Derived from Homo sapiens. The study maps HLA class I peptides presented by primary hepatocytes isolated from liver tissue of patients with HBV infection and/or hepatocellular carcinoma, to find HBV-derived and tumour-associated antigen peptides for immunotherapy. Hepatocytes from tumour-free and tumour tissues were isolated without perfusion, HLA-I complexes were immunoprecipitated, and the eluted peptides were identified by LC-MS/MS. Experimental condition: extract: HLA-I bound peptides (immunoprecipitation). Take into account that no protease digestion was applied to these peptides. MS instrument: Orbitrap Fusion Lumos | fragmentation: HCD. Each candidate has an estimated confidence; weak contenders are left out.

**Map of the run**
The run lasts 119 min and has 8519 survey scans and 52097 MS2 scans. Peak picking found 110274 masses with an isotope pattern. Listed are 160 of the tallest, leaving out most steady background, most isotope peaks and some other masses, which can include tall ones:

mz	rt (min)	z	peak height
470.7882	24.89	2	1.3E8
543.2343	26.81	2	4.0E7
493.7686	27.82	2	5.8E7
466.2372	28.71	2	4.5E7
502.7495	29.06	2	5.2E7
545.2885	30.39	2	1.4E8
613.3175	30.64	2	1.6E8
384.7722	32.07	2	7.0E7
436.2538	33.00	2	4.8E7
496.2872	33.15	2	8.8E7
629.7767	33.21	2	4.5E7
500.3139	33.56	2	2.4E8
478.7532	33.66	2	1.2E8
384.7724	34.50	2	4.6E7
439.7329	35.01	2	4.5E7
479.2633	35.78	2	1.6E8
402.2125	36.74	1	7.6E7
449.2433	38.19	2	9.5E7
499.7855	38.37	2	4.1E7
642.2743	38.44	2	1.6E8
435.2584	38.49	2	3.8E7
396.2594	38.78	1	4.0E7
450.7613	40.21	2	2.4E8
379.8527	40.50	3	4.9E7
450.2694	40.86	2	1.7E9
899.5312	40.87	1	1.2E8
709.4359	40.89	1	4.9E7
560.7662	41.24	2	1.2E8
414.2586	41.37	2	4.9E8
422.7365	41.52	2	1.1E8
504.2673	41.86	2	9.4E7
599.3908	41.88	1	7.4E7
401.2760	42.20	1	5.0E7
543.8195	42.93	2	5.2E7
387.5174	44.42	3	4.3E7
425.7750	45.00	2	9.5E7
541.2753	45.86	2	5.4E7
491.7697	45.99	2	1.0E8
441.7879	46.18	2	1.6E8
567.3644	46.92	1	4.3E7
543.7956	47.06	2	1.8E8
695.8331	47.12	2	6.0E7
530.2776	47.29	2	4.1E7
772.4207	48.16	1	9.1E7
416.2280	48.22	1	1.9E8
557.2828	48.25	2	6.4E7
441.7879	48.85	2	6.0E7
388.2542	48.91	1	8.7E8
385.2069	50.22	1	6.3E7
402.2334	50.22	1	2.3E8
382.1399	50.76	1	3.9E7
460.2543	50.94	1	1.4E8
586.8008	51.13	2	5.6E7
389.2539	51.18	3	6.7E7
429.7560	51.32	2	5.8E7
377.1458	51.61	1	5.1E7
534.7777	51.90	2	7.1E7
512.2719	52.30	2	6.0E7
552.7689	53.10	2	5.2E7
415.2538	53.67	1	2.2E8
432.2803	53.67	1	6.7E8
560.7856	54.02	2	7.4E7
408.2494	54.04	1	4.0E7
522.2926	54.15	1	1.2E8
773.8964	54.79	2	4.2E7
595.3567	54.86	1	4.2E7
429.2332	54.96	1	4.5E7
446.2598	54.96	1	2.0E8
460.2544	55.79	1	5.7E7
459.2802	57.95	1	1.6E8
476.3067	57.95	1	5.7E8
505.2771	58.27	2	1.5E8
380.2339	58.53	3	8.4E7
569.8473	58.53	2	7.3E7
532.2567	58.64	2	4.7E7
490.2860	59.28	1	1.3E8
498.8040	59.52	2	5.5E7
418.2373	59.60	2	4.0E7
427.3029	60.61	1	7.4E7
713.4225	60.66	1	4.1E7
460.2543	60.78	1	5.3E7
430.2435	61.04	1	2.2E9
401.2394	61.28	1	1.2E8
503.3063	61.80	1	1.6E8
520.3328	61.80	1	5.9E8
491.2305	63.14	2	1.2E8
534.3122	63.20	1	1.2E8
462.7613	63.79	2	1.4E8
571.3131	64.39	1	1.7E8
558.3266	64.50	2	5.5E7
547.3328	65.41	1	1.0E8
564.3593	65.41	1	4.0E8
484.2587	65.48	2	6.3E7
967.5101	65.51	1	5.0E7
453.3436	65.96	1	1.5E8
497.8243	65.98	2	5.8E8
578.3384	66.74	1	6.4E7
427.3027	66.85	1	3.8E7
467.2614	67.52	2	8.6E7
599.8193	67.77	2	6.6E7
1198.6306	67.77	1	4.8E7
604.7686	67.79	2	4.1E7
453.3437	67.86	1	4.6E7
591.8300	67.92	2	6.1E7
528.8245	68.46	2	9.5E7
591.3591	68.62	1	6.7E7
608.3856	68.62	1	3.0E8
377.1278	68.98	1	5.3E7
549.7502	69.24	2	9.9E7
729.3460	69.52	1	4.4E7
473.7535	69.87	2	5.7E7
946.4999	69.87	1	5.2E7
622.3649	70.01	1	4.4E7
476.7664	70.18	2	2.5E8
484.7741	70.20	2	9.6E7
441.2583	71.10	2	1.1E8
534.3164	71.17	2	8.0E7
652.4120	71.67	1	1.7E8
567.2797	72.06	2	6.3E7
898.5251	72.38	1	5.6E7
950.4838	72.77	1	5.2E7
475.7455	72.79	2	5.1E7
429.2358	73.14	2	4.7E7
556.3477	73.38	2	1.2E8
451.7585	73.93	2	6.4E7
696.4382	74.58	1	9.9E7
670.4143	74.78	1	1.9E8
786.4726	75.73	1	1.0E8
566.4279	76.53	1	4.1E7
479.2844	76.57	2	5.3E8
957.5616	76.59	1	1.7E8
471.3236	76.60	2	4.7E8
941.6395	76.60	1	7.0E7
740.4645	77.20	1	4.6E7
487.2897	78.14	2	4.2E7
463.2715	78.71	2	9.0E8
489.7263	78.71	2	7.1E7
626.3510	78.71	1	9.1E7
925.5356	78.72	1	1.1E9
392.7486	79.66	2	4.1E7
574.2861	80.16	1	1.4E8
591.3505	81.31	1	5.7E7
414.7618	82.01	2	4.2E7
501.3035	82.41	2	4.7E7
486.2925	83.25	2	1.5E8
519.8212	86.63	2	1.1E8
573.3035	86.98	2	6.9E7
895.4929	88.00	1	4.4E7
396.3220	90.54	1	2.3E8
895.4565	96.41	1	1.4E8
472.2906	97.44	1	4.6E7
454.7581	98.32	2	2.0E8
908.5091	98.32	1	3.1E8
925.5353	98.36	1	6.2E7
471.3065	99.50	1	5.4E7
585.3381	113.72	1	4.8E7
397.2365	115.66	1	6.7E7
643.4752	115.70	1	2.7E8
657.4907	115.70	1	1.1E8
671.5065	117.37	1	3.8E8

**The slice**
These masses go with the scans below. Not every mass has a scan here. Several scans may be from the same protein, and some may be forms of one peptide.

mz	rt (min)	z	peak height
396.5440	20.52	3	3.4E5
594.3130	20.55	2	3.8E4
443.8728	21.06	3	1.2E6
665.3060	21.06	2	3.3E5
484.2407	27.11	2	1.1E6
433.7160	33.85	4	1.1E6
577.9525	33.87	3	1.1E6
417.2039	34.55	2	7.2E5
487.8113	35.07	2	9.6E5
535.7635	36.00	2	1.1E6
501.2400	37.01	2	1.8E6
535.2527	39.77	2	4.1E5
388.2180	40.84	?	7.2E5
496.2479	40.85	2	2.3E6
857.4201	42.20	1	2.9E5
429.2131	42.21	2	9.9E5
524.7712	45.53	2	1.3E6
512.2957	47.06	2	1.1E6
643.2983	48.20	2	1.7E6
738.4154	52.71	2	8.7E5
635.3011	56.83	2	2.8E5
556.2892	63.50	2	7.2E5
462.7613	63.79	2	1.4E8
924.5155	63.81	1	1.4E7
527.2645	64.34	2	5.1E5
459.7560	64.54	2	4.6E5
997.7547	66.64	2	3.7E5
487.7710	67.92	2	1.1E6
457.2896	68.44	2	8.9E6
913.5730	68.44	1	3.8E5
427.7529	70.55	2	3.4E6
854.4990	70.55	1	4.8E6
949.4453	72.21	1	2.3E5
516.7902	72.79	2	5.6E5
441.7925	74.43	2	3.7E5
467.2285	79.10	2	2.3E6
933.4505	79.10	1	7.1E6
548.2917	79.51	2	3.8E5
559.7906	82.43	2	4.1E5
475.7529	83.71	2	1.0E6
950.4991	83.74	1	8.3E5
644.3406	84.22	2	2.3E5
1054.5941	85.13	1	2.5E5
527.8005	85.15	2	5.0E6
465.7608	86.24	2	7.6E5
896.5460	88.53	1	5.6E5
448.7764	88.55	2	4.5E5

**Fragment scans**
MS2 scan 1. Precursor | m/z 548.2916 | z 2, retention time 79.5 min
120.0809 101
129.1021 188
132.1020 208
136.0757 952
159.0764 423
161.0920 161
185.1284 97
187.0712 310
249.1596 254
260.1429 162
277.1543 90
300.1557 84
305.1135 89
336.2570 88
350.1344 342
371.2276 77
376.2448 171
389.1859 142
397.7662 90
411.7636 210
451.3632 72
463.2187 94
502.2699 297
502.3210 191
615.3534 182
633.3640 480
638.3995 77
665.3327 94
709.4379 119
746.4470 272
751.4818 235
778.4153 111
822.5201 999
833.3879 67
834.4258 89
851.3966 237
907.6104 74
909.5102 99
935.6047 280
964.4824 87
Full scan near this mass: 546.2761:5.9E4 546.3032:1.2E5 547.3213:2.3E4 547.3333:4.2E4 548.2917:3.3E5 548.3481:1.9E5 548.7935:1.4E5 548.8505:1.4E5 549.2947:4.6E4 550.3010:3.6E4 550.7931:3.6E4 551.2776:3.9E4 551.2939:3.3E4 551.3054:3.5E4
Peak labels:
132.1020  y1 +L
502.3210  y4 +KEL
633.3640  y5 +M
746.4470  y6 +I
909.5102  y7 +Y
187.0712  b2 +DA
350.1344  b3 +Y
463.2187  b4 +I
851.3966  b7 +MKE
964.4824  b8 +L
615.3534  y5-H2O
833.3879  b7-H2O
159.0764  a2
249.1596  int(YI-CO)
260.1429  int(MK)
277.1543  int(YI)
371.2276  int(KEL)
389.1859  int(MKE)
502.2699  int(IMKE)
136.0757  immonium Y
First choice: DAYIMKELL
Assignment confidence: high, 99%

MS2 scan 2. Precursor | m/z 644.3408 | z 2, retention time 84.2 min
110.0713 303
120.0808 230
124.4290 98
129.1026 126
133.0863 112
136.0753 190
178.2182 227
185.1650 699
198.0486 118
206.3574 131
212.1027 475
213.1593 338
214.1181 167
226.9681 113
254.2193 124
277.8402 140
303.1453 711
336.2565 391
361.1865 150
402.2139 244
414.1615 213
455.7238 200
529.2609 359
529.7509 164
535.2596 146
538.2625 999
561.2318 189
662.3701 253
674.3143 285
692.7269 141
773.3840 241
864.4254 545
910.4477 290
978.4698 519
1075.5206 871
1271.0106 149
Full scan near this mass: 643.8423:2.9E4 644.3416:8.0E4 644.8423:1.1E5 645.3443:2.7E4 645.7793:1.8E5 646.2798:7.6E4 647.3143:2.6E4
Peak labels:
303.1453  y2 +HF
402.2139  y3 +V
662.3701  y5 +FL
864.4254  y7 +SD
978.4698  y8 +N
1075.5206  y9 +P
538.2625  y9++
213.1593  b2 +VL
773.3840  b7
529.2609  y9-H2O++
529.7509  y9-NH3++
185.1650  a2
212.1027  int(PN)
414.1615  int(PNSD)
561.2318  int(PNSDF)
674.3143  int(PNSDFL)
110.0713  immonium H
120.0808  immonium F
First choice: VLPNSDFLVHF
Assignment confidence: high, 99%

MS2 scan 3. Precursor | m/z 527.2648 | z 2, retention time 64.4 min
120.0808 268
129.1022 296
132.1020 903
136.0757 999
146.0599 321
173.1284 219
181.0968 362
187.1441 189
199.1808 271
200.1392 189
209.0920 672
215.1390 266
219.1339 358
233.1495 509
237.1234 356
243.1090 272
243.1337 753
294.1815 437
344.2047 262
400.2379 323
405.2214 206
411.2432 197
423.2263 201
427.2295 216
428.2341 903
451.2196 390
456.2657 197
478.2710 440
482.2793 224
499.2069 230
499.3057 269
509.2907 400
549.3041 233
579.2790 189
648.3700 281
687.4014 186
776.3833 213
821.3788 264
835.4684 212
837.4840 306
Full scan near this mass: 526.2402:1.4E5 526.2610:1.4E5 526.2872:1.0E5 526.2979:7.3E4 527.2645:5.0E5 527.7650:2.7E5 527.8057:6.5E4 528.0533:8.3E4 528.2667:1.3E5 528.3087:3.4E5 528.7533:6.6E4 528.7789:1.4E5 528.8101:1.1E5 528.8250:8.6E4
Peak labels:
132.1020  y1 +I
233.1495  y2 +T
209.0920  b2 +[Gln->pyro-Glu]-QP
451.2196  b4 +LE
579.2790  b5 +Q
821.3788  b7 +NQ
215.1390  y2-H2O
181.0968  a2
294.1815  a3
423.2263  a4
First choice: [Gln->pyro-Glu]-QPLEQNQTI
Assignment confidence: high, 99%

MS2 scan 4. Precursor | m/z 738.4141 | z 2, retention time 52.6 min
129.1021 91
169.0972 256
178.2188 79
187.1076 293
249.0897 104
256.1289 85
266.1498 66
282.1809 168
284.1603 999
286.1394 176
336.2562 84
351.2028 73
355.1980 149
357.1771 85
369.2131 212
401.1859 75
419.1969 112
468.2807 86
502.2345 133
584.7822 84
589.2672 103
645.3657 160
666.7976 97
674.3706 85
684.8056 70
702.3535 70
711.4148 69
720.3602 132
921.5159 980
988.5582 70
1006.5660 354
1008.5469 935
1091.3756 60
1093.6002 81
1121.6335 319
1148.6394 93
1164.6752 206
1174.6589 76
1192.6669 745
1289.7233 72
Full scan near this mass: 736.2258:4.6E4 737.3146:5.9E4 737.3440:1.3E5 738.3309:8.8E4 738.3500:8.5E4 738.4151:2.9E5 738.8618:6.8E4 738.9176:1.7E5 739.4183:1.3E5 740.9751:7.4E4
Peak labels:
921.5159  y9
1008.5469  y10 +S
1121.6335  y11 +L
187.1076  b2 +VS
284.1603  b3 +P
355.1980  b4 +A
468.2807  b5 +L
1192.6669  b12
1289.7233  b13 +P
645.3657  b13++
169.0972  b2-H2O
266.1498  b3-H2O
1174.6589  b12-H2O
1164.6752  a12
256.1289  int(SPA)
282.1809  int(PAL)
286.1394  int(SPT)
369.2131  int(SPAL)
First choice: VSPALSPVRSPTPPA
Assignment confidence: high, 99%

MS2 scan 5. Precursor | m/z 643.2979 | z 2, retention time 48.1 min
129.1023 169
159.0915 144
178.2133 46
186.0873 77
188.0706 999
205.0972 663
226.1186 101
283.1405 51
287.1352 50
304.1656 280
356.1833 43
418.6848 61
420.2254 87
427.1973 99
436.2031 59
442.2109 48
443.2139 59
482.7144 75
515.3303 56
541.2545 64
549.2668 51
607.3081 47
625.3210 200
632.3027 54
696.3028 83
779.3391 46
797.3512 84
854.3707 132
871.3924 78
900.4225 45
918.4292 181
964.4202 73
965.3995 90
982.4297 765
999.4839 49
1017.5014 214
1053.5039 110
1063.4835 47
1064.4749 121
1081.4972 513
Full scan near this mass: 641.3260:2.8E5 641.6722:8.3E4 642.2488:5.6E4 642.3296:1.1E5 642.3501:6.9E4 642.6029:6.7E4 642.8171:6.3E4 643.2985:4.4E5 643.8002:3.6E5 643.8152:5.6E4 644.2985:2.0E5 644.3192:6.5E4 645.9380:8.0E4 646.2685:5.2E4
Peak labels:
205.0972  y1 +W
304.1656  y2 +V
420.2254  b3 +KYQ
549.2668  b4 +E
696.3028  b5 +M[Oxidation]
797.3512  b6 +T
854.3707  b7 +G
982.4297  b8 +Q
1081.4972  b9 +V
541.2545  b9++
632.3027  b5-CH4SO
779.3391  b6-H2O
418.6848  b7-H2O++
918.4292  b8-CH4SO
964.4202  b8-H2O
965.3995  b8-NH3
482.7144  b8-H2O++
1017.5014  b9-CH4SO
1063.4835  b9-H2O
1064.4749  b9-NH3
1053.5039  a9
186.0873  int(GQ)
287.1352  int(TGQ)
159.0915  immonium W
First choice: KYQEM[Oxidation]TGQVW
Assignment confidence: high, 99%

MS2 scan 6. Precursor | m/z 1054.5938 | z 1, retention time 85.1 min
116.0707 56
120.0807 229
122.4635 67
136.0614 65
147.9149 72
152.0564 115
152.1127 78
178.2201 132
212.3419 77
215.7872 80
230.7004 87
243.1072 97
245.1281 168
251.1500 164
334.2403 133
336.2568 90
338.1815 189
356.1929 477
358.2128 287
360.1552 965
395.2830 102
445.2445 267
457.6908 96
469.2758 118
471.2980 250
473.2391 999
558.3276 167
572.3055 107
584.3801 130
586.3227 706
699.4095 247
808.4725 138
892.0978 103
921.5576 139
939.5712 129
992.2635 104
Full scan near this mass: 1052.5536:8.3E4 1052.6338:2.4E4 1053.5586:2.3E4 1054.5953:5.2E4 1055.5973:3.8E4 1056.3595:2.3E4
Peak labels:
356.1929  y3 +HSI
469.2758  y4 +I
939.5712  y8
360.1552  b3 +DPF
473.2391  b4 +I
586.3227  b5 +I
699.4095  b6 +I
338.1815  y3-H2O
921.5576  y8-H2O
445.2445  a4
558.3276  a5
245.1281  int(PF)
251.1500  int(IH)
358.2128  int(PFI)
471.2980  int(PFII)
584.3801  int(PFIII)
120.0807  immonium F
First choice: DPFIIIHSI
Assignment confidence: high, 99%

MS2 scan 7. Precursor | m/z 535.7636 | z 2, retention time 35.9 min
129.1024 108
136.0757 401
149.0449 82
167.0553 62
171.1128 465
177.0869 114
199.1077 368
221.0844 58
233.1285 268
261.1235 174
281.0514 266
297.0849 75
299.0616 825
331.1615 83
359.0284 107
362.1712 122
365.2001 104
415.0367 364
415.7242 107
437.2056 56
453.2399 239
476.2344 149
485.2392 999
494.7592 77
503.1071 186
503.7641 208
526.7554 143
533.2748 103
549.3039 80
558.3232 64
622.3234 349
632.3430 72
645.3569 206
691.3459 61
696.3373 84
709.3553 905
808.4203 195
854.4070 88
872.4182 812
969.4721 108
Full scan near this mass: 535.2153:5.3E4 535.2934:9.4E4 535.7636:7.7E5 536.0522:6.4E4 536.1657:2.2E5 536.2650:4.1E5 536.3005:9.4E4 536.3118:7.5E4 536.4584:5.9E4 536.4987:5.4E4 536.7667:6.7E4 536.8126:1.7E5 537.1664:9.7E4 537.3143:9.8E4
Peak labels:
177.0869  y2 +SA
437.2056  y4 +LM[Oxidation]
622.3234  y6 +GK
709.3553  y7 +S
872.4182  y8 +Y
969.4721  y9 +P
485.2392  y9++
199.1077  b2 +TP
362.1712  b3 +Y
558.3232  y6-CH4SO
645.3569  y7-CH4SO
691.3459  y7-H2O
808.4203  y8-CH4SO
854.4070  y8-H2O
453.2399  y9-CH4SO++
476.2344  y9-H2O++
365.2001  b7-H2O++
171.1128  a2
503.7641  prec-CH4SO++
526.7554  prec-H2O++
233.1285  int(PY-CO)
261.1235  int(PY)
533.2748  int(PYSGK)
136.0757  immonium Y
First choice: TPYSGKLM[Oxidation]SA
Assignment confidence: high, 99%

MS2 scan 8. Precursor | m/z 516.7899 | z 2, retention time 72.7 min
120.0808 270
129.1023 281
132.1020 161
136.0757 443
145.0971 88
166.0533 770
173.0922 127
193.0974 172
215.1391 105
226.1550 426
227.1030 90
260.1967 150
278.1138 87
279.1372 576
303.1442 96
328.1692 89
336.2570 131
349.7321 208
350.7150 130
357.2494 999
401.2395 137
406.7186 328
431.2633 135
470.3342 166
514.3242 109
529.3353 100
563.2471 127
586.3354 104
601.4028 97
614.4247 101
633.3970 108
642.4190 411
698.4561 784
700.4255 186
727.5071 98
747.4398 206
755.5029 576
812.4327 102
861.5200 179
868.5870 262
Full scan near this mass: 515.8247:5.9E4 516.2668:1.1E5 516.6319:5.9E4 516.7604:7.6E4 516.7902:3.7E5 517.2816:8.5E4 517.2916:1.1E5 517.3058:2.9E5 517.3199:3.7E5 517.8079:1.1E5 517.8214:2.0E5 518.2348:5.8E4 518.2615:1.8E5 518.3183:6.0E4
Peak labels:
132.1020  y1 +I
260.1967  y2 +K
357.2494  y3 +P
470.3342  y4 +I
633.3970  y5 +Y
747.4398  y6 +N
563.2471  b5
136.0757  immonium Y
First choice: DGLNYIPKI
Assignment confidence: high, 99%

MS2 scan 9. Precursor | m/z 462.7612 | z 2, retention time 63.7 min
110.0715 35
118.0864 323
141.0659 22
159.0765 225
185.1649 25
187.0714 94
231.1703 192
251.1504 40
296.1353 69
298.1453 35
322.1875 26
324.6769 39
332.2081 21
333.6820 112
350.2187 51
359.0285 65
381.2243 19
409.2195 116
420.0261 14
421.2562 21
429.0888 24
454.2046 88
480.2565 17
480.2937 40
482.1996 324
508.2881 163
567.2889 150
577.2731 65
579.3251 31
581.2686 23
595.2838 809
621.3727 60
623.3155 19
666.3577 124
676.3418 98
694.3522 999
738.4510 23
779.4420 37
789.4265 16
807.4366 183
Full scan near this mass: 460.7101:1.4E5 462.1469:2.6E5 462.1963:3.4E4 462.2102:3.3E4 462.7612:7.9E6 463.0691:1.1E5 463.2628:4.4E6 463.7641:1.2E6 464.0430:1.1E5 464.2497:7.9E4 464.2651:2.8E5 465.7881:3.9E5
Peak labels:
118.0864  y1 +V
231.1703  y2 +I
738.4510  y7
187.0714  b2 +DA
482.1996  b5 +SAH
595.2838  b6 +L
298.1453  b6++
694.3522  b7 +V
807.4366  b8 +I
577.2731  b6-H2O
676.3418  b7-H2O
789.4265  b8-H2O
159.0765  a2
454.2046  a5
567.2889  a6
666.3577  a7
779.4420  a8
251.1504  int(HL)
296.1353  int(SAH)
322.1875  int(AHL)
350.2187  int(HLV)
409.2195  int(SAHL)
421.2562  int(AHLV)
110.0715  immonium H
First choice: DASAHLVIV
Assignment confidence: high, 99%

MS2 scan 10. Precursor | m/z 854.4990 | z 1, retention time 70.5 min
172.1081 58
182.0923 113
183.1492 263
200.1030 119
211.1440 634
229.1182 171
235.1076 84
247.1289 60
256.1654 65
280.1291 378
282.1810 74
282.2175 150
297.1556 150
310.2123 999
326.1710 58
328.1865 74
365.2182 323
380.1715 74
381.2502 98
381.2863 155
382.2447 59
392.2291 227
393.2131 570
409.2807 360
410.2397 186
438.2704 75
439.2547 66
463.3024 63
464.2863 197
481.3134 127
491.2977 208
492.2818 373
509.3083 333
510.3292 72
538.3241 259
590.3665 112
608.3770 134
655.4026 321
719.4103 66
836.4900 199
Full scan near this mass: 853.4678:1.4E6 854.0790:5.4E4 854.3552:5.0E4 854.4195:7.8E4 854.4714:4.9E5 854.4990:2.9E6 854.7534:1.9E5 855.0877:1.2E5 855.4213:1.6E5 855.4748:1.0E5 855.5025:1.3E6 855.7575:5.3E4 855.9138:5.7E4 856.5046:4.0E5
Peak labels:
247.1289  y2 +EV
655.4026  y6
200.1030  b2 +QA
297.1556  b3 +P
410.2397  b4 +L
509.3083  b5 +V
608.3770  b6 +V
229.1182  y2-H2O
328.1865  y3-H2O
392.2291  b4-H2O
393.2131  b4-NH3
491.2977  b5-H2O
492.2818  b5-NH3
590.3665  b6-H2O
719.4103  b7-H2O
172.1081  a2
382.2447  a4
481.3134  a5
836.4900  prec-H2O
282.1810  int(APL)
310.2123  int(PLV)
381.2502  int(APLV)
409.2807  int(PLVV)
538.3241  int(PLVVE)
First choice: QAPLVVEV
Assignment confidence: high, 99%

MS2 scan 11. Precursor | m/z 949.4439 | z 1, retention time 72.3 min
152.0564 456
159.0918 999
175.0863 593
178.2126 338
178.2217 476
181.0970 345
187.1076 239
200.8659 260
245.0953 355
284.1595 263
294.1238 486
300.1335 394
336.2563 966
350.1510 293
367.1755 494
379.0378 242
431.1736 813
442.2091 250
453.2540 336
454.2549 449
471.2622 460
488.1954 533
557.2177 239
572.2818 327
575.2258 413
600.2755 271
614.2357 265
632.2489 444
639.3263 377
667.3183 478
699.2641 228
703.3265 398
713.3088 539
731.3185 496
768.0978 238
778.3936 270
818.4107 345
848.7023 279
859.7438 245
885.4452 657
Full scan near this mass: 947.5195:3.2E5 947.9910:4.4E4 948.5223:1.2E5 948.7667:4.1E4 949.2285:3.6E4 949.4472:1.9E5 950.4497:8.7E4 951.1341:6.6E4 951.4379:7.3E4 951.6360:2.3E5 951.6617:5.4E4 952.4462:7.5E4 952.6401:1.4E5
Peak labels:
245.0953  b2 +M[Oxidation]P
431.1736  b3 +W
488.1954  b4 +G
575.2258  b5 +S
632.2489  b6 +G
731.3185  b7 +V
181.0970  b2-CH4SO
367.1755  b3-CH4SO
557.2177  b5-H2O
614.2357  b6-H2O
667.3183  b7-CH4SO
713.3088  b7-H2O
703.3265  a7
885.4452  prec-CH4SO
159.0918  immonium W
First choice: M[Oxidation]PWGSGVSI
Assignment confidence: high, 98%

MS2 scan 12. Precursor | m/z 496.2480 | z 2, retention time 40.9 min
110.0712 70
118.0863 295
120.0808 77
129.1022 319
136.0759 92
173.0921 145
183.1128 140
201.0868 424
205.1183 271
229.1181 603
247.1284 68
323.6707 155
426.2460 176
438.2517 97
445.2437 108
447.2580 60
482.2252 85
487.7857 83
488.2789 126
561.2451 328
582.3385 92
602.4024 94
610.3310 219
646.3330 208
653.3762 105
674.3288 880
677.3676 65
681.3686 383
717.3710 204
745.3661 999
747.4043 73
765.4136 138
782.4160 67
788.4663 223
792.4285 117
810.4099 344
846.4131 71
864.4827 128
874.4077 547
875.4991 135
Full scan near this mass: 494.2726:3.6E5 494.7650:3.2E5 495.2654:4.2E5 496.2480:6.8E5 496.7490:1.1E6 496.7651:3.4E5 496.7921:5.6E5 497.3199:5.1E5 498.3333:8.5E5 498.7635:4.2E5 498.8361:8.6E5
Peak labels:
118.0863  y1 +V
247.1284  y2 +E
201.0868  b2 +EA
674.3288  b6
745.3661  b7 +A
874.4077  b8 +E
229.1181  y2-H2O
610.3310  b6-CH4SO
681.3686  b7-CH4SO
810.4099  b8-CH4SO
173.0921  a2
646.3330  a6
717.3710  a7
846.4131  a8
First choice: EAM[Oxidation]RIGAEV
Assignment confidence: fairly high, 95%

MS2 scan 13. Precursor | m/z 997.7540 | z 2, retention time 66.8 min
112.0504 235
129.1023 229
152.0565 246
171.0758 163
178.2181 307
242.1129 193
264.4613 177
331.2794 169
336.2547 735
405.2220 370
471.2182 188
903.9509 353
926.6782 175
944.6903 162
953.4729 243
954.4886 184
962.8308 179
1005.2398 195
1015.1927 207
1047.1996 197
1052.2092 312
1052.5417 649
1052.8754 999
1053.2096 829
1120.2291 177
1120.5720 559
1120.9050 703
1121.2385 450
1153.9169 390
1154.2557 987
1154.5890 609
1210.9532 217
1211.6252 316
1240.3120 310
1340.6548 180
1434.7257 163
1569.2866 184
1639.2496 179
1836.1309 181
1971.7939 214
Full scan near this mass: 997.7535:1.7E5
Peak labels: nothing assigned
First choice: unassigned

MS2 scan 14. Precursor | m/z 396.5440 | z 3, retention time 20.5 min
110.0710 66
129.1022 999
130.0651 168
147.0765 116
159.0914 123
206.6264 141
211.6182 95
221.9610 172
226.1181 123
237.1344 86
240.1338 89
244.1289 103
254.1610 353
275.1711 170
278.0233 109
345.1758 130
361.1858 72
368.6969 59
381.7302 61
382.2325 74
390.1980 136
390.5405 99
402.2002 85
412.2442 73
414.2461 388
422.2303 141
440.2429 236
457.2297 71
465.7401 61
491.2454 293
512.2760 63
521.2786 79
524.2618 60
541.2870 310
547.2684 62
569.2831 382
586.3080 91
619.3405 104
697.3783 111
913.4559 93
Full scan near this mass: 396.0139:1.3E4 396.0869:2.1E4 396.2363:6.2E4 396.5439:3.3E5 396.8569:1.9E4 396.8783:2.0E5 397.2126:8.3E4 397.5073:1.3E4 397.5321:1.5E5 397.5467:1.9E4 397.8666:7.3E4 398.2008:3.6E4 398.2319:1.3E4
Peak labels:
147.0765  y2 +GA
275.1711  y3 +K
390.1980  y4 +D
491.2454  y5 +T
619.3405  y6 +K
254.1610  b2 +RP
440.2429  b3 +W
569.2831  b4 +E
697.3783  b5 +K
913.4559  b7 +TD
457.2297  b7++
521.2786  b8++ +K
237.1344  b2-NH3
422.2303  b3-H2O
211.6182  b3-H2O++
512.2760  b8-H2O++
412.2442  a3
541.2870  a4
390.5405  prec-H2O+++
244.1289  int(DK)
345.1758  int(KTD)
402.2002  int(TDKG)
159.0914  immonium W
First choice: RPWEKTDKGA
Assignment confidence: high, 99%

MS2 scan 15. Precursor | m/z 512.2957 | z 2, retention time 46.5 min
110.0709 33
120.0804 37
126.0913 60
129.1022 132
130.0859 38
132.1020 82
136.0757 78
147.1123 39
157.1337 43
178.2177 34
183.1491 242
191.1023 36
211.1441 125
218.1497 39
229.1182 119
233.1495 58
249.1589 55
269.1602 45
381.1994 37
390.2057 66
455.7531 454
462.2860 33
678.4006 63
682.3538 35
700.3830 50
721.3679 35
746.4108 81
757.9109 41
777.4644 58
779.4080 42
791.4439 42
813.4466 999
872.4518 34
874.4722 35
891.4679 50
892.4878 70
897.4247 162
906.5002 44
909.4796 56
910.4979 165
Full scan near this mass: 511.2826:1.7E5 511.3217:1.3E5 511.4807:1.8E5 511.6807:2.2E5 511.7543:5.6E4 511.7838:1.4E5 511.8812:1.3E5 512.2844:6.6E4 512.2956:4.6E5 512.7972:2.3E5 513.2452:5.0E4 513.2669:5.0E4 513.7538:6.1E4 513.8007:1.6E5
Peak labels:
132.1020  y1 +I
233.1495  y2 +T
813.4466  y7
910.4979  y8 +P
455.7531  y8++
211.1441  b2 +LP
791.4439  b7
892.4878  b8 +T
874.4722  b8-H2O
183.1491  a2
682.3538  int(PRPETT)
First choice: LPPRPETTI
Assignment confidence: high, 99%

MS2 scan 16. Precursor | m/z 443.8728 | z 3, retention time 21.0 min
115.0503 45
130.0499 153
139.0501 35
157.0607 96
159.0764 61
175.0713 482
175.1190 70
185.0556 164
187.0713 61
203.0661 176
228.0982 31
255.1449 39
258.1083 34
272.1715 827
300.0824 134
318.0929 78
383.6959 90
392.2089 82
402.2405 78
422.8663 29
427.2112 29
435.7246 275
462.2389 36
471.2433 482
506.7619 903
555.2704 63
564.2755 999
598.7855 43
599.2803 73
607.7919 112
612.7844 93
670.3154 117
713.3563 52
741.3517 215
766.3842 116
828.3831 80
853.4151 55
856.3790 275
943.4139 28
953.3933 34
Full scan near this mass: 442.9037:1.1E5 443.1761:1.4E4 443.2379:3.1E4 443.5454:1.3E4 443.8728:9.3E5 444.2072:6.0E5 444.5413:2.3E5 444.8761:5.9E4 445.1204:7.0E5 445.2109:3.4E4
Peak labels:
175.1190  y1 +R
272.1715  y2 +P
392.2089  y6++
435.7246  y7++ +S
471.2433  y8++ +A
506.7619  y9++ +A
564.2755  y10++ +D
607.7919  y11++ +S
203.0661  b2 +DS
318.0929  b3 +D
255.1449  y2-NH3
766.3842  y6-NH3
383.6959  y6-NH3++
853.4151  y7-NH3
427.2112  y7-NH3++
462.2389  y8-H2O++
555.2704  y10-H2O++
598.7855  y11-H2O++
599.2803  y11-NH3++
185.0556  b2-H2O
300.0824  b3-H2O
175.0713  a2
159.0764  int(AS)
187.0713  int(DA)
258.1083  int(DAA)
First choice: DSDAASPREEPR
Assignment confidence: high, 99%

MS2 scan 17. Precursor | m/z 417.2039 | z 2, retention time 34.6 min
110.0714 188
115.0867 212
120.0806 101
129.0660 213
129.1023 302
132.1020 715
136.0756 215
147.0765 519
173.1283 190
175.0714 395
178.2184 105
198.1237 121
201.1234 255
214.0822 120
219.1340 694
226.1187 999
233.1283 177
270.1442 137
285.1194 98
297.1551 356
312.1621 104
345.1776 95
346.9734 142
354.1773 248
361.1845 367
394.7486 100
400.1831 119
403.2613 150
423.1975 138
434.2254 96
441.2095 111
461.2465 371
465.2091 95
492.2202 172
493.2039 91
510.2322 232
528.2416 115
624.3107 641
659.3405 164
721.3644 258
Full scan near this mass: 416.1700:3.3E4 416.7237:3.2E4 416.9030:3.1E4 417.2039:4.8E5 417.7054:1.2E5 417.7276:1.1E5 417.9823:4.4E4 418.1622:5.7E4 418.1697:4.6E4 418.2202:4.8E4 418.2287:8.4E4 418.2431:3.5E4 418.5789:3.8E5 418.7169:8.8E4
Peak labels:
132.1020  y1 +L
219.1340  y2 +S
434.2254  y5 +AGS
659.3405  y7 +PQ
175.0714  b2 +SS
400.1831  b4 +PQ
528.2416  b6 +AG
201.1234  y2-H2O
345.1776  y4-H2O
510.2322  b6-H2O
147.0765  a2
297.1551  int(PQA)
354.1773  int(PQAG)
441.2095  int(PQAGS)
First choice: SSPQAGSSL
Assignment confidence: high, 99%

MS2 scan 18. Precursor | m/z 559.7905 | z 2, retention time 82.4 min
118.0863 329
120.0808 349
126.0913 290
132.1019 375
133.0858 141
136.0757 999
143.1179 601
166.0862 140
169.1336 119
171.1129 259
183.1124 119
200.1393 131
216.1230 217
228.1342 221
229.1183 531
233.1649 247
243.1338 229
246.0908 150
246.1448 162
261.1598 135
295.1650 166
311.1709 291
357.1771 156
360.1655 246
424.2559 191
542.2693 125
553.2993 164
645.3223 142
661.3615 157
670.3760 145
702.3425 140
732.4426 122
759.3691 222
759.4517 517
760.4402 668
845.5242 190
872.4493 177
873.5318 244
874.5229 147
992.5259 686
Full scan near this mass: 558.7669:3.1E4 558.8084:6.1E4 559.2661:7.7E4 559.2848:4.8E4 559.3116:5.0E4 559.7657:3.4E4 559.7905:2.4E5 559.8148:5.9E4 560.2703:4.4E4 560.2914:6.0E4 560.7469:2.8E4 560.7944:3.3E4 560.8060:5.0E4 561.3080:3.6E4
Peak labels:
118.0863  y1 +V
670.3760  y6
171.1129  b2 +GL
645.3223  b6
759.3691  b7 +N
872.4493  b8 +L
229.1183  y2-H2O
143.1179  a2
311.1709  int(PVN)
357.1771  int(NLE)
424.2559  int(PVNL)
553.2993  int(PVNLE)
136.0757  immonium Y
First choice: GLYDPVNLEV
Assignment confidence: high, 99%

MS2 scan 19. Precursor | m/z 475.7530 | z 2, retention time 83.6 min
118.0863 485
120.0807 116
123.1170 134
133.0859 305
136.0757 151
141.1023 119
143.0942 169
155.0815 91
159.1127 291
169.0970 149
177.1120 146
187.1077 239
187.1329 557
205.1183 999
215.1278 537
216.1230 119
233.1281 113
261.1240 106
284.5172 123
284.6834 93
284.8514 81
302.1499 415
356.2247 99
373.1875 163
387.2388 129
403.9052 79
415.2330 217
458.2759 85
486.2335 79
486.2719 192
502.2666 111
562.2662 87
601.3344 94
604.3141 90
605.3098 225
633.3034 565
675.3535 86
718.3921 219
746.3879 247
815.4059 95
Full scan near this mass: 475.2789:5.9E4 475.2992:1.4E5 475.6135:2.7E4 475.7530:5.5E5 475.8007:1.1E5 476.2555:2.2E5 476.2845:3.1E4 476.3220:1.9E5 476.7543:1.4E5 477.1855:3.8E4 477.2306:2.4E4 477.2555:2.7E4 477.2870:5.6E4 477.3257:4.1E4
Peak labels:
118.0863  y1 +V
205.1183  y2 +S
169.0970  b2 +AP
486.2335  b5 +YPG
633.3034  b6 +F
746.3879  b7 +L
187.1077  y2-H2O
601.3344  y6-H2O
815.4059  b8-H2O
141.1023  a2
605.3098  a6
718.3921  a7
302.1499  int(PGF)
415.2330  int(PGFL)
502.2666  int(PGFLS)
562.2662  int(PYPGF)
675.3535  int(PYPGFL)
120.0807  immonium F
136.0757  immonium Y
First choice: APYPGFLSV
Assignment confidence: high, 99%

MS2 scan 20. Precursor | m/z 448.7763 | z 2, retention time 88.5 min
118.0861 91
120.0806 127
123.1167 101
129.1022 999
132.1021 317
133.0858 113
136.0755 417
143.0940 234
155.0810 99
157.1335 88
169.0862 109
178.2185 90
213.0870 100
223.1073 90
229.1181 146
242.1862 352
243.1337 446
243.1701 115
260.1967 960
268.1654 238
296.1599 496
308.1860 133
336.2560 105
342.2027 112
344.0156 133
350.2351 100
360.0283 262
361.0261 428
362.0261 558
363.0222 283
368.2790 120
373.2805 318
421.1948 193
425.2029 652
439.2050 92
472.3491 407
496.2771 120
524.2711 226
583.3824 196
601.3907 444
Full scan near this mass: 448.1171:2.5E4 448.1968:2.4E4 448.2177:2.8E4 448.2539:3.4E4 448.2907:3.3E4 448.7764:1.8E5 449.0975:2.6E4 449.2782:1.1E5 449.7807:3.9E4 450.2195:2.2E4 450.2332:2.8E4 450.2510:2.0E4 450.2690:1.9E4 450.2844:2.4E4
Peak labels:
132.1021  y1 +I
260.1967  y2 +K
373.2805  y3 +L
472.3491  y4 +V
601.3907  y5 +E
296.1599  b3 +[Gln->pyro-Glu]-QAL
425.2029  b4 +E
524.2711  b5 +V
242.1862  y2-H2O
243.1701  y2-NH3
583.3824  y5-H2O
155.0810  a2
268.1654  a3
496.2771  a5
229.1181  int(EV)
243.1337  int(LE)
342.2027  int(LEV)
First choice: [Gln->pyro-Glu]-QALEVLKI
Assignment confidence: high, 99%

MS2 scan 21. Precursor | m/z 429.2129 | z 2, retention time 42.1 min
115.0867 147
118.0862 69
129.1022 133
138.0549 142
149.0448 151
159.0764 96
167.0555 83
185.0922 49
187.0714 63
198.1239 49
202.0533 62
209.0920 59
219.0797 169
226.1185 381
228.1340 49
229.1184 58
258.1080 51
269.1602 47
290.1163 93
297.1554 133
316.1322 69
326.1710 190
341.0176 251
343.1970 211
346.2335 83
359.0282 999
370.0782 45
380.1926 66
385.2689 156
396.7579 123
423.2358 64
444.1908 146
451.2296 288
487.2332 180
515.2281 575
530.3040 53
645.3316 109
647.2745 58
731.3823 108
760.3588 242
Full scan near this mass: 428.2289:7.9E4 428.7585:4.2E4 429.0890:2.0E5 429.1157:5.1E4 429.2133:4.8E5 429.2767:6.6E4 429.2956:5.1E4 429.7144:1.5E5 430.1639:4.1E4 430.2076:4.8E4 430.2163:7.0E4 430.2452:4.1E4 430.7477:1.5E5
Peak labels:
118.0862  y1 +V
343.1970  y3 +PQ
219.0797  b2 +AM[Oxidation]
290.1163  b3 +A
444.1908  b5 +PG
515.2281  b6 +A
228.1340  y2-H2O
229.1184  y2-NH3
326.1710  y3-NH3
226.1185  b3-CH4SO
380.1926  b5-CH4SO
451.2296  b6-CH4SO
487.2332  a6
297.1554  int(APQ)
316.1322  int(M[Oxidation]AP)
First choice: AM[Oxidation]APGAPQV
Assignment confidence: high, 99%

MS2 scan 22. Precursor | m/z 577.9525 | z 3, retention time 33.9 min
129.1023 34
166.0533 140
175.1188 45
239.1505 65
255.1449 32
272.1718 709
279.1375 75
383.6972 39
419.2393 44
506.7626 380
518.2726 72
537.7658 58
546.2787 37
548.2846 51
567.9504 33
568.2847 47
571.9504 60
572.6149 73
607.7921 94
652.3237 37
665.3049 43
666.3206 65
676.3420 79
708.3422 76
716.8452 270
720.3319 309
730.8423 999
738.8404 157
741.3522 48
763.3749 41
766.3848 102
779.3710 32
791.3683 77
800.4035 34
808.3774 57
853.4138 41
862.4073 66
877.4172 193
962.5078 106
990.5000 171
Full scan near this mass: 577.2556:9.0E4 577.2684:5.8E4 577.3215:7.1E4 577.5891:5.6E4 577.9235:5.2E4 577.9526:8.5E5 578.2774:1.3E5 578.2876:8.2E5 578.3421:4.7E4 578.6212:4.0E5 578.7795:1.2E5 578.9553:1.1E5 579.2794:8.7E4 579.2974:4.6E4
Relative to scan 16, this peptide measures about 402.24 Da heavier. The peaks in common include scan 16's y1, y2, y9++ and y11++. Moved by the same mass: that scan's b3 to 720.3319 (b6 here).
Peak labels:
175.1188  y1 +R
272.1718  y2 +P
506.7626  y9++
607.7921  y11++ +SD
665.3049  y12++ +D
738.8404  y13++ +F
518.2726  b4
720.3319  b6 +SD
791.3683  b7 +A
862.4073  b8 +A
666.3206  b12++
730.8423  b13++ +E
779.3710  b14++ +P
255.1449  y2-NH3
766.3848  y6-NH3
383.6972  y6-NH3++
853.4138  y7-NH3
808.3774  y14-NH3++
239.1505  b2-NH3
571.9504  prec-H2O+++
First choice: VRFDSDAASPREEPR
Assignment confidence: high, 99%
Probably co-isolated: RYVEQSNLM[Oxidation] [z=2] - y1 166.0533, y2 279.1375, b3 419.2393, b4 548.2846, b5 676.3420, b6 763.3749, b7 877.4172, b8 990.5000

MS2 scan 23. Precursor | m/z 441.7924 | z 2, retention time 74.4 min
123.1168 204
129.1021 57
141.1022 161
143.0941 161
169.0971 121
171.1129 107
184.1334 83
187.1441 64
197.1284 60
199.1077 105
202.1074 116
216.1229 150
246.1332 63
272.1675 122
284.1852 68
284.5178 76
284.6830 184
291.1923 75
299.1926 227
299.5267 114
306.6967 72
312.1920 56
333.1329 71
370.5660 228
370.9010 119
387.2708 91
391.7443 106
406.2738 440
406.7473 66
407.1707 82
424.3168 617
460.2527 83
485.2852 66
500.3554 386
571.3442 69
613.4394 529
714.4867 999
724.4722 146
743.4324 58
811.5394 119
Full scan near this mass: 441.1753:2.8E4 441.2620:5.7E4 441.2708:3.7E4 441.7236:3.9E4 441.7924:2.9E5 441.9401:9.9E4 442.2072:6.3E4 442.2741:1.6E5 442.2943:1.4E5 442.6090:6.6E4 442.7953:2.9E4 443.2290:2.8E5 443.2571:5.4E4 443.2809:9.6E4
Peak labels:
387.2708  y3 +RLV
500.3554  y4 +L
613.4394  y5 +L
714.4867  y6 +T
811.5394  y7 +P
406.2738  y7++
169.0971  b2 +AP
141.1022  a2
171.1129  int(PT-CO)
199.1077  int(PT)
312.1920  int(PTL)
First choice: APTLLRLV
Assignment confidence: high, 99%

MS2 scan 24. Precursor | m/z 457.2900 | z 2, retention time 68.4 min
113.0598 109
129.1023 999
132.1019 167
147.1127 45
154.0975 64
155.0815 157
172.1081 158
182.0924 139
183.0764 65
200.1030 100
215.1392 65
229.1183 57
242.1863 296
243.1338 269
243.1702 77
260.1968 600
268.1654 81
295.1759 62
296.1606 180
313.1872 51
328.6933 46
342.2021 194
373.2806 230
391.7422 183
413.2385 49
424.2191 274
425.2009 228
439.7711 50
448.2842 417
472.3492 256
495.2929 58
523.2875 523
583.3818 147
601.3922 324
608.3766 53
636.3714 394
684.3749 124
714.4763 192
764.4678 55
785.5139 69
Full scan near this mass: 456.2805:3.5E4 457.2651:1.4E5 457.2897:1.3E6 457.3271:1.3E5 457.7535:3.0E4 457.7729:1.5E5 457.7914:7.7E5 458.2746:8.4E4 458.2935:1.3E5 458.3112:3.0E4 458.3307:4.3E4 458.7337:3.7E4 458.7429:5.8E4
Relative to scan 20, this peptide measures about 17.03 Da heavier. Recurring here: that scan's y1, y2, y3, y4 and y5. Shifted by that mass: scan 20's b3 to 313.1872.
Peak labels:
132.1019  y1 +I
260.1968  y2 +K
373.2806  y3 +L
472.3492  y4 +V
601.3922  y5 +E
714.4763  y6 +L
785.5139  y7 +A
200.1030  b2 +QA
313.1872  b3 +L
391.7422  b7++
242.1863  y2-H2O
243.1702  y2-NH3
583.3818  y5-H2O
182.0924  b2-H2O
183.0764  b2-NH3
295.1759  b3-H2O
296.1606  b3-NH3
424.2191  b4-H2O
425.2009  b4-NH3
523.2875  b5-H2O
636.3714  b6-H2O
764.4678  b7-H2O
172.1081  a2
448.2842  prec-H2O++
215.1392  int(LE-CO)
229.1183  int(EV)
243.1338  int(LE)
342.2021  int(LEV)
413.2385  int(ALEV)
First choice: QALEVLKI
Assignment confidence: high, 99%

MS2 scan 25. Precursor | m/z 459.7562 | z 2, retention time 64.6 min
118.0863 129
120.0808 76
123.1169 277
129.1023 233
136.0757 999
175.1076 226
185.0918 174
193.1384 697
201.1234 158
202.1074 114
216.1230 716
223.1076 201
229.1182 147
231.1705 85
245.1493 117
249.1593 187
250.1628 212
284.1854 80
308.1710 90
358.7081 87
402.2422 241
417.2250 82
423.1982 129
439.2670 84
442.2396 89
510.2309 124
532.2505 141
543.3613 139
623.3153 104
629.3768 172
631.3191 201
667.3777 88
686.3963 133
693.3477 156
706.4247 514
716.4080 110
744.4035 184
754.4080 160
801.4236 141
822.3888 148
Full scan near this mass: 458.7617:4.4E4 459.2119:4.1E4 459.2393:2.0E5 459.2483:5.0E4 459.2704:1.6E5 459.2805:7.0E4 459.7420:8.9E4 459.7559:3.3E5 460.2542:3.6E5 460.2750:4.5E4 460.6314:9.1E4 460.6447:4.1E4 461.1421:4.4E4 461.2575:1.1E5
Peak labels:
118.0863  y1 +V
175.1076  y2 +G
543.3613  y5 +RVL
706.4247  y6 +Y
402.2422  y7++ +P
532.2505  b4
631.3191  b5 +V
744.4035  b6 +L
801.4236  b7 +G
185.0918  a2
716.4080  a6
417.2250  int(PYR)
629.3768  int(PYRVL)
686.3963  int(PYRVLG)
136.0757  immonium Y
First choice: DPYRVLGV
Assignment confidence: high, 99%

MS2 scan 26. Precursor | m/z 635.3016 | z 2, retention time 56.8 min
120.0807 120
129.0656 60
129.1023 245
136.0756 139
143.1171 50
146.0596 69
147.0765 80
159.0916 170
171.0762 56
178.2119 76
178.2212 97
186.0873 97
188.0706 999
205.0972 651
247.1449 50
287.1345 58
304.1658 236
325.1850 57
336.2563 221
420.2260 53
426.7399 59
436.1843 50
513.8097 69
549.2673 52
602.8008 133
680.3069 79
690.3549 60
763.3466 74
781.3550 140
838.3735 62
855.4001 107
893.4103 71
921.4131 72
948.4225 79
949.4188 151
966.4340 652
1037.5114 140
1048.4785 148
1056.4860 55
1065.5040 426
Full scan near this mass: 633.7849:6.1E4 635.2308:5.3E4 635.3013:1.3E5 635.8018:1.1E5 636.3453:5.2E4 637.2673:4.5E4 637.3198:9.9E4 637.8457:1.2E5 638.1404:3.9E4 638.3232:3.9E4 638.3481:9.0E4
Against scan 5, this peptide measures about 15.99 Da lighter. Shared peaks include scan 5's b3, b4, y1 and y2. Moved by the same mass: scan 5's b5 to 680.3069, b6 to 781.3550, b7 to 838.3735, b8 to 966.4340, b9 to 1065.5040.
Peak labels:
205.0972  y1 +W
304.1658  y2 +V
420.2260  b3 +KYQ
549.2673  b4 +E
680.3069  b5 +M
781.3550  b6 +T
838.3735  b7 +G
966.4340  b8 +Q
1065.5040  b9 +V
763.3466  b6-H2O
948.4225  b8-H2O
1048.4785  b9-NH3
1037.5114  a9
186.0873  int(GQ)
287.1345  int(TGQ)
136.0756  immonium Y
159.0916  immonium W
First choice: KYQEMTGQVW
Assignment confidence: high, 99%

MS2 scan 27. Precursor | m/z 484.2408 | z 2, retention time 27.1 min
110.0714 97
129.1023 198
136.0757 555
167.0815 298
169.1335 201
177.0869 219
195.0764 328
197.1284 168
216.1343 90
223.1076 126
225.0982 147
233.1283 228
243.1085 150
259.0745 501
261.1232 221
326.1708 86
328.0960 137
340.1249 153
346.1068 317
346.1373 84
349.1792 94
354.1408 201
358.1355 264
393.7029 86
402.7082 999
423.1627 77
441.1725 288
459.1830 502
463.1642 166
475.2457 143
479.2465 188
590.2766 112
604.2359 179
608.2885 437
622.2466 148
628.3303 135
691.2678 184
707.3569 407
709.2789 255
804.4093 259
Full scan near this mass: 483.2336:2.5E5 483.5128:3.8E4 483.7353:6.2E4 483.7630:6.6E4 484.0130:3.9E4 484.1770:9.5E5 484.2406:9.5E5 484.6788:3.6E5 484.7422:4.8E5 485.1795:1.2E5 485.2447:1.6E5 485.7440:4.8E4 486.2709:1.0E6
Peak labels:
177.0869  y2 +SA
479.2465  y5 +SSK
608.2885  y6 +E
707.3569  y7 +V
804.4093  y8 +P
402.7082  y8++
261.1232  b2 +YP
590.2766  y6-H2O
393.7029  y8-H2O++
233.1283  a2
169.1335  int(PV-CO)
197.1284  int(PV)
216.1343  int(SK)
326.1708  int(PVE)
628.3303  int(PVESSK)
136.0757  immonium Y
First choice: YPVESSKSA
Assignment confidence: high, 99%

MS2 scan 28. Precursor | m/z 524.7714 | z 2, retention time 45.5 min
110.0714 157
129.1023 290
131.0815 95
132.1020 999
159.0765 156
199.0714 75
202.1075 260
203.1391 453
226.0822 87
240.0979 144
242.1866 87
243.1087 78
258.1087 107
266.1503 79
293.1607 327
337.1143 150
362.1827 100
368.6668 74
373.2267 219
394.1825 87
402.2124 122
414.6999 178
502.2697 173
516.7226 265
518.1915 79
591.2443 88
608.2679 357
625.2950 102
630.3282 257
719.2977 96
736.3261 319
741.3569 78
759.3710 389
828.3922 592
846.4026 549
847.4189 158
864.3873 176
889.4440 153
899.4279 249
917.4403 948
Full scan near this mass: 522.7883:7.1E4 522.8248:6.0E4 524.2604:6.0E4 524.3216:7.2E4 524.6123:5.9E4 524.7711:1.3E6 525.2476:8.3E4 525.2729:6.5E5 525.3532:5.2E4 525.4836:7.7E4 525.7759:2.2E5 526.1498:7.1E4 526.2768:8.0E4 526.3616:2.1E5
Peak labels:
132.1020  y1 +L
203.1391  y2 +A
242.1866  b2 +KL
373.2267  b3 +M
502.2697  b4 +E
630.3282  b5 +Q
759.3710  b6 +E
846.4026  b7 +S
917.4403  b8 +A
741.3569  b6-H2O
828.3922  b7-H2O
414.6999  b7-H2O++
899.4279  b8-H2O
889.4440  a8
131.0815  int(SA-CO)
159.0765  int(SA)
240.0979  int(EQ-H2O)
258.1087  int(EQ)
518.1915  int(MEQE)
First choice: KLMEQESAL
Assignment confidence: high, 99%

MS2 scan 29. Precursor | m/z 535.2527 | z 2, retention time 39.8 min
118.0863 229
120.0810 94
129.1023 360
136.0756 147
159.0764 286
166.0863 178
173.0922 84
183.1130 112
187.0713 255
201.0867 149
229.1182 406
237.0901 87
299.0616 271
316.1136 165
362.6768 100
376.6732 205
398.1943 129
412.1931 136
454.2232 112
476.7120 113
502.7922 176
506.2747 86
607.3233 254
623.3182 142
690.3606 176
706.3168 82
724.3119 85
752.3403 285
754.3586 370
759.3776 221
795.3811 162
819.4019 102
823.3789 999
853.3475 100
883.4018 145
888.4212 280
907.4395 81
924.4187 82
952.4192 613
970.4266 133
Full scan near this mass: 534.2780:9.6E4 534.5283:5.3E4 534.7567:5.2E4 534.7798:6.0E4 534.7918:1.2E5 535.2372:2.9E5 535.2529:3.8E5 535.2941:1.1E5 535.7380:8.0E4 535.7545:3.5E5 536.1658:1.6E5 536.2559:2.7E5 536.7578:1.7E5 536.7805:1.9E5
Peak labels:
118.0863  y1 +V
970.4266  y8
752.3403  b6
376.6732  b6++
823.3789  b7 +A
412.1931  b7++
952.4192  b8 +E
476.7120  b8++
229.1182  y2-H2O
690.3606  y6-H2O
183.1130  b2-CH4SO
759.3776  b7-CH4SO
888.4212  b8-CH4SO
795.3811  a7
924.4187  a8
173.0922  int(AE-CO)
201.0867  int(AE)
136.0756  immonium Y
First choice: VM[Oxidation]DRYAAEV
Assignment confidence: high, 98%
Probably co-isolated: DAEM[Oxidation]TTRMV [z=2] - b2 187.0713, b3 316.1136, y4 506.2747, y5 607.3233, y6 754.3586, y7 883.4018

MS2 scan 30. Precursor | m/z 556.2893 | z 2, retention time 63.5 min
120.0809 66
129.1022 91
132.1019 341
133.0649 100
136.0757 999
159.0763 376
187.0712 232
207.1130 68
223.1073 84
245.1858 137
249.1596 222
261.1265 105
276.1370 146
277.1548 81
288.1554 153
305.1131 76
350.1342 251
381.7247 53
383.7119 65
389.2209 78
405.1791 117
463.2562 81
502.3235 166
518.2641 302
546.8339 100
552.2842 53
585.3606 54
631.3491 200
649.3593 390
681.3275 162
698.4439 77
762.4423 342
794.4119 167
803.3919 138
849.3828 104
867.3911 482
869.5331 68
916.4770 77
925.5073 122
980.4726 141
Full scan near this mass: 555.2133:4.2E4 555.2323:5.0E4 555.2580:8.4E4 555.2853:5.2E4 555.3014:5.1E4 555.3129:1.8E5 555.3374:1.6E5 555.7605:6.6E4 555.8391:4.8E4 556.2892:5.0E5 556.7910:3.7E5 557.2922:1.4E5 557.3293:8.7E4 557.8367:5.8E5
Against scan 1, this peptide measures about 16.00 Da heavier. Recurring here: that scan's b2, b3, y1 and y4. Moved by the same mass: scan 1's b7 to 867.3911, b8 to 980.4726, y5 to 649.3593, y6 to 762.4423, y7 to 925.5073.
Peak labels:
132.1019  y1 +L
245.1858  y2 +L
502.3235  y4 +KE
649.3593  y5 +M[Oxidation]
762.4423  y6 +I
381.7247  y6++
925.5073  y7 +Y
463.2562  y7++
187.0712  b2 +DA
350.1342  b3 +Y
867.3911  b7
980.4726  b8 +L
585.3606  y5-CH4SO
631.3491  y5-H2O
698.4439  y6-CH4SO
803.3919  b7-CH4SO
849.3828  b7-H2O
916.4770  b8-CH4SO
159.0763  a2
249.1596  int(YI-CO)
261.1265  int(IM[Oxidation])
276.1370  int(M[Oxidation]K)
277.1548  int(YI)
389.2209  int(IM[Oxidation]K)
405.1791  int(M[Oxidation]KE)
518.2641  int(IM[Oxidation]KE)
552.2842  int(YIM[Oxidation]K)
136.0757  immonium Y
First choice: DAYIM[Oxidation]KELL
Assignment confidence: high, 99%

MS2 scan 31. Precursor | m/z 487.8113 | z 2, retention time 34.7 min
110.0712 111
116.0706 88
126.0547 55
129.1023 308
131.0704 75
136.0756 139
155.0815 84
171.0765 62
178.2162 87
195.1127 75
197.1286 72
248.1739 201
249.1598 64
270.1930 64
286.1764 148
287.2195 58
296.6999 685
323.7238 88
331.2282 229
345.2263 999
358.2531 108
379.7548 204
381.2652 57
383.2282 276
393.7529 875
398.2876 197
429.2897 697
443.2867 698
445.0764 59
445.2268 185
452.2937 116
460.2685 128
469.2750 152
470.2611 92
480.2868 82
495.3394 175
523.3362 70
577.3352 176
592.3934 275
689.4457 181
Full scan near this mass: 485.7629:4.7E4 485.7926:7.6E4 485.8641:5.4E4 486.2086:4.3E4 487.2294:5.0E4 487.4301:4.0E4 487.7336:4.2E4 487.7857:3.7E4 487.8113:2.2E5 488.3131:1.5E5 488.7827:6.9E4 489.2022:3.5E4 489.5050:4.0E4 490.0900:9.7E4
Peak labels:
286.1764  y3 +PVA
383.2282  y4 +P
480.2868  y5 +P
577.3352  y6 +P
270.1930  b2 +RL
398.2876  b3 +K
495.3394  b4 +P
248.1739  b4++
592.3934  b5 +P
296.6999  b5++
689.4457  b6 +P
345.2263  b6++
393.7529  b7++ +P
443.2867  b8++ +V
381.2652  b3-NH3
195.1127  int(PP)
197.1286  int(PV)
First choice: RLKPPPPVA
Assignment confidence: fairly high, 95%

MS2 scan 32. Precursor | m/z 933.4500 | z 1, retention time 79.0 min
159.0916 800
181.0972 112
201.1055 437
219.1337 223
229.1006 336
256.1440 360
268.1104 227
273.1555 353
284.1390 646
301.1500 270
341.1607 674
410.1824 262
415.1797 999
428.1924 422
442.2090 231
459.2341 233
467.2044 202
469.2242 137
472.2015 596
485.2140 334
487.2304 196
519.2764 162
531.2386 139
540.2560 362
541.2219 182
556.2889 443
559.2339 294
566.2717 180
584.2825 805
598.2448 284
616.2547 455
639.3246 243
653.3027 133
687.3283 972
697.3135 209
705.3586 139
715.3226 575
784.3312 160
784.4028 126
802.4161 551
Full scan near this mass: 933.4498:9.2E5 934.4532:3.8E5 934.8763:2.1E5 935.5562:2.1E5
Compared with scan 11, this peptide measures about 15.99 Da lighter. Shifted by that mass: that scan's b2 to 229.1006, b3 to 415.1797, b4 to 472.2015, b5 to 559.2339, b6 to 616.2547.
Peak labels:
219.1337  y2 +SI
519.2764  y6
705.3586  y7 +W
802.4161  y8 +P
229.1006  b2 +MP
415.1797  b3 +W
472.2015  b4 +G
559.2339  b5 +S
616.2547  b6 +G
715.3226  b7 +V
784.4028  y8-H2O
541.2219  b5-H2O
598.2448  b6-H2O
697.3135  b7-H2O
201.1055  a2
531.2386  a5
687.3283  a7
256.1440  int(PW-CO)
284.1390  int(PW)
301.1500  int(GSGV)
341.1607  int(PWG)
428.1924  int(PWGS)
485.2140  int(PWGSG)
584.2825  int(PWGSGV)
159.0916  immonium W
First choice: MPWGSGVSI
Assignment confidence: high, 99%

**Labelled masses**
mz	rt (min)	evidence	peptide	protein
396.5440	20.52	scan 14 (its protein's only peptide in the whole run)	RPWEKTDKGA	PLEKHO1 (rests on one peptide)
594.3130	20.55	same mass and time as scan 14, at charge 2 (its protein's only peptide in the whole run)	RPWEKTDKGA	PLEKHO1 (rests on one peptide)
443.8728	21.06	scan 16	DSDAASPREEPR	HLA-B
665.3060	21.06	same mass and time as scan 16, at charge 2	DSDAASPREEPR	HLA-B
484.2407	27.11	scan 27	YPVESSKSA	ECPAS
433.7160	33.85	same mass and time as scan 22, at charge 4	VRFDSDAASPREEPR	HLA-B
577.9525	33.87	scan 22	VRFDSDAASPREEPR	HLA-B
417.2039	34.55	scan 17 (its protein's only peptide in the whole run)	SSPQAGSSL	RFXANK (rests on one peptide)
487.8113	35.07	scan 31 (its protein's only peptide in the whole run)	RLKPPPPVA	DGKZ (rests on one peptide)
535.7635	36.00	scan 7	TPYSGKLM[Oxidation]SA	ECPAS
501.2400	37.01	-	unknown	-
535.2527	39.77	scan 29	VM[Oxidation]DRYAAEV	THRSP
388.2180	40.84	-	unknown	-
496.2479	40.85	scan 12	EAM[Oxidation]RIGAEV	ENO3 (or a close relative)
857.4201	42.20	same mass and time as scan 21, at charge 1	AM[Oxidation]APGAPQV	HSPG2
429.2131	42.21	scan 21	AM[Oxidation]APGAPQV	HSPG2
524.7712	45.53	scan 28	KLMEQESAL	CLEC4G
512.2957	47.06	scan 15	LPPRPETTI	HSPG2
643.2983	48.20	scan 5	KYQEM[Oxidation]TGQVW	THRSP
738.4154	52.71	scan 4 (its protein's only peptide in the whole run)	VSPALSPVRSPTPPA	ESPN (rests on one peptide)
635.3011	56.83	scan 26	KYQEMTGQVW	THRSP
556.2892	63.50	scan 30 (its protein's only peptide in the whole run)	DAYIM[Oxidation]KELL	GRK3 (rests on one peptide)
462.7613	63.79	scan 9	DASAHLVIV	CLEC4G
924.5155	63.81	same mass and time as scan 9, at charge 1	DASAHLVIV	CLEC4G
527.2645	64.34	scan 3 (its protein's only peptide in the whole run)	[Gln->pyro-Glu]-QPLEQNQTI	ZNF148 (rests on one peptide)
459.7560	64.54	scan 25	DPYRVLGV	DNAJC16
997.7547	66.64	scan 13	unknown	-
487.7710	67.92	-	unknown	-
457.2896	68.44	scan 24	QALEVLKI	MOCS3
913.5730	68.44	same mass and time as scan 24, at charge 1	QALEVLKI	MOCS3
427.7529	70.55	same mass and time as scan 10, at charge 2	QAPLVVEV	HSPG2
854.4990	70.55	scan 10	QAPLVVEV	HSPG2
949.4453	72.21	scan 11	M[Oxidation]PWGSGVSI	CYP8B1
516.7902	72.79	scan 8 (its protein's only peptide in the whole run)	DGLNYIPKI	GTF2IRD2 (or a close relative) (rests on one peptide)
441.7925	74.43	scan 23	APTLLRLV	CYP8B1
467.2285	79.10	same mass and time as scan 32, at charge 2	MPWGSGVSI	CYP8B1
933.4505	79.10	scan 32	MPWGSGVSI	CYP8B1
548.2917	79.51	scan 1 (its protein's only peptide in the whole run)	DAYIMKELL	GRK3 (rests on one peptide)
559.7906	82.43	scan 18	GLYDPVNLEV	MRO
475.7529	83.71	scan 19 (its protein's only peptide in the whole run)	APYPGFLSV	PKN3 (rests on one peptide)
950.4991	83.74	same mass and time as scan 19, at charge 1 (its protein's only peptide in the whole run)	APYPGFLSV	PKN3 (rests on one peptide)
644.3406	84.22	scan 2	VLPNSDFLVHF	RALGAPA2
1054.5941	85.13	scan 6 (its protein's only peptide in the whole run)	DPFIIIHSI	NUDCD1 (rests on one peptide)
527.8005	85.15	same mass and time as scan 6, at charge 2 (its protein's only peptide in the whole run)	DPFIIIHSI	NUDCD1 (rests on one peptide)
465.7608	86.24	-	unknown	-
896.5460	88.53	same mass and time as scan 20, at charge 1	[Gln->pyro-Glu]-QALEVLKI	MOCS3
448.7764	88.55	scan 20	[Gln->pyro-Glu]-QALEVLKI	MOCS3

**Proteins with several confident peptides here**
- Scans 5, 26 and 29: 2 peptides of Thyroid hormone-inducible hepatic protein (THRSP, Q92748). These scans cover residues 16-24 and 137-146 of its 146 residues.
- Scans 7 and 27: 2 peptides of Proteasome adapter and scaffold protein ECM29 (ECPAS, Q5VYK3). These scans cover residues 150-158 and 1395-1404 of its 1845 residues.
- Scans 9 and 28: 2 peptides of C-type lectin domain family 4 member G (CLEC4G, Q6UXB4). These scans cover residues 115-123 and 195-203 of its 293 residues.
- Scans 10, 15 and 21: 3 peptides of Basement membrane-specific heparan sulfate proteoglycan core protein (HSPG2, P98160). These scans cover residues 254-262, 1674-1681 and 3206-3214 of its 4391 residues.
- Scans 11, 23 and 32: 2 peptides of 7-alpha-hydroxycholest-4-en-3-one 12-alpha-hydroxylase (CYP8B1, Q9UNU6). These scans cover residues 353-360 and 431-439 of its 501 residues.
- Scans 16 and 22: 2 peptides of HLA class I histocompatibility antigen, B alpha chain (HLA-B, P01889). These scans cover residues 58-72 of its 362 residues.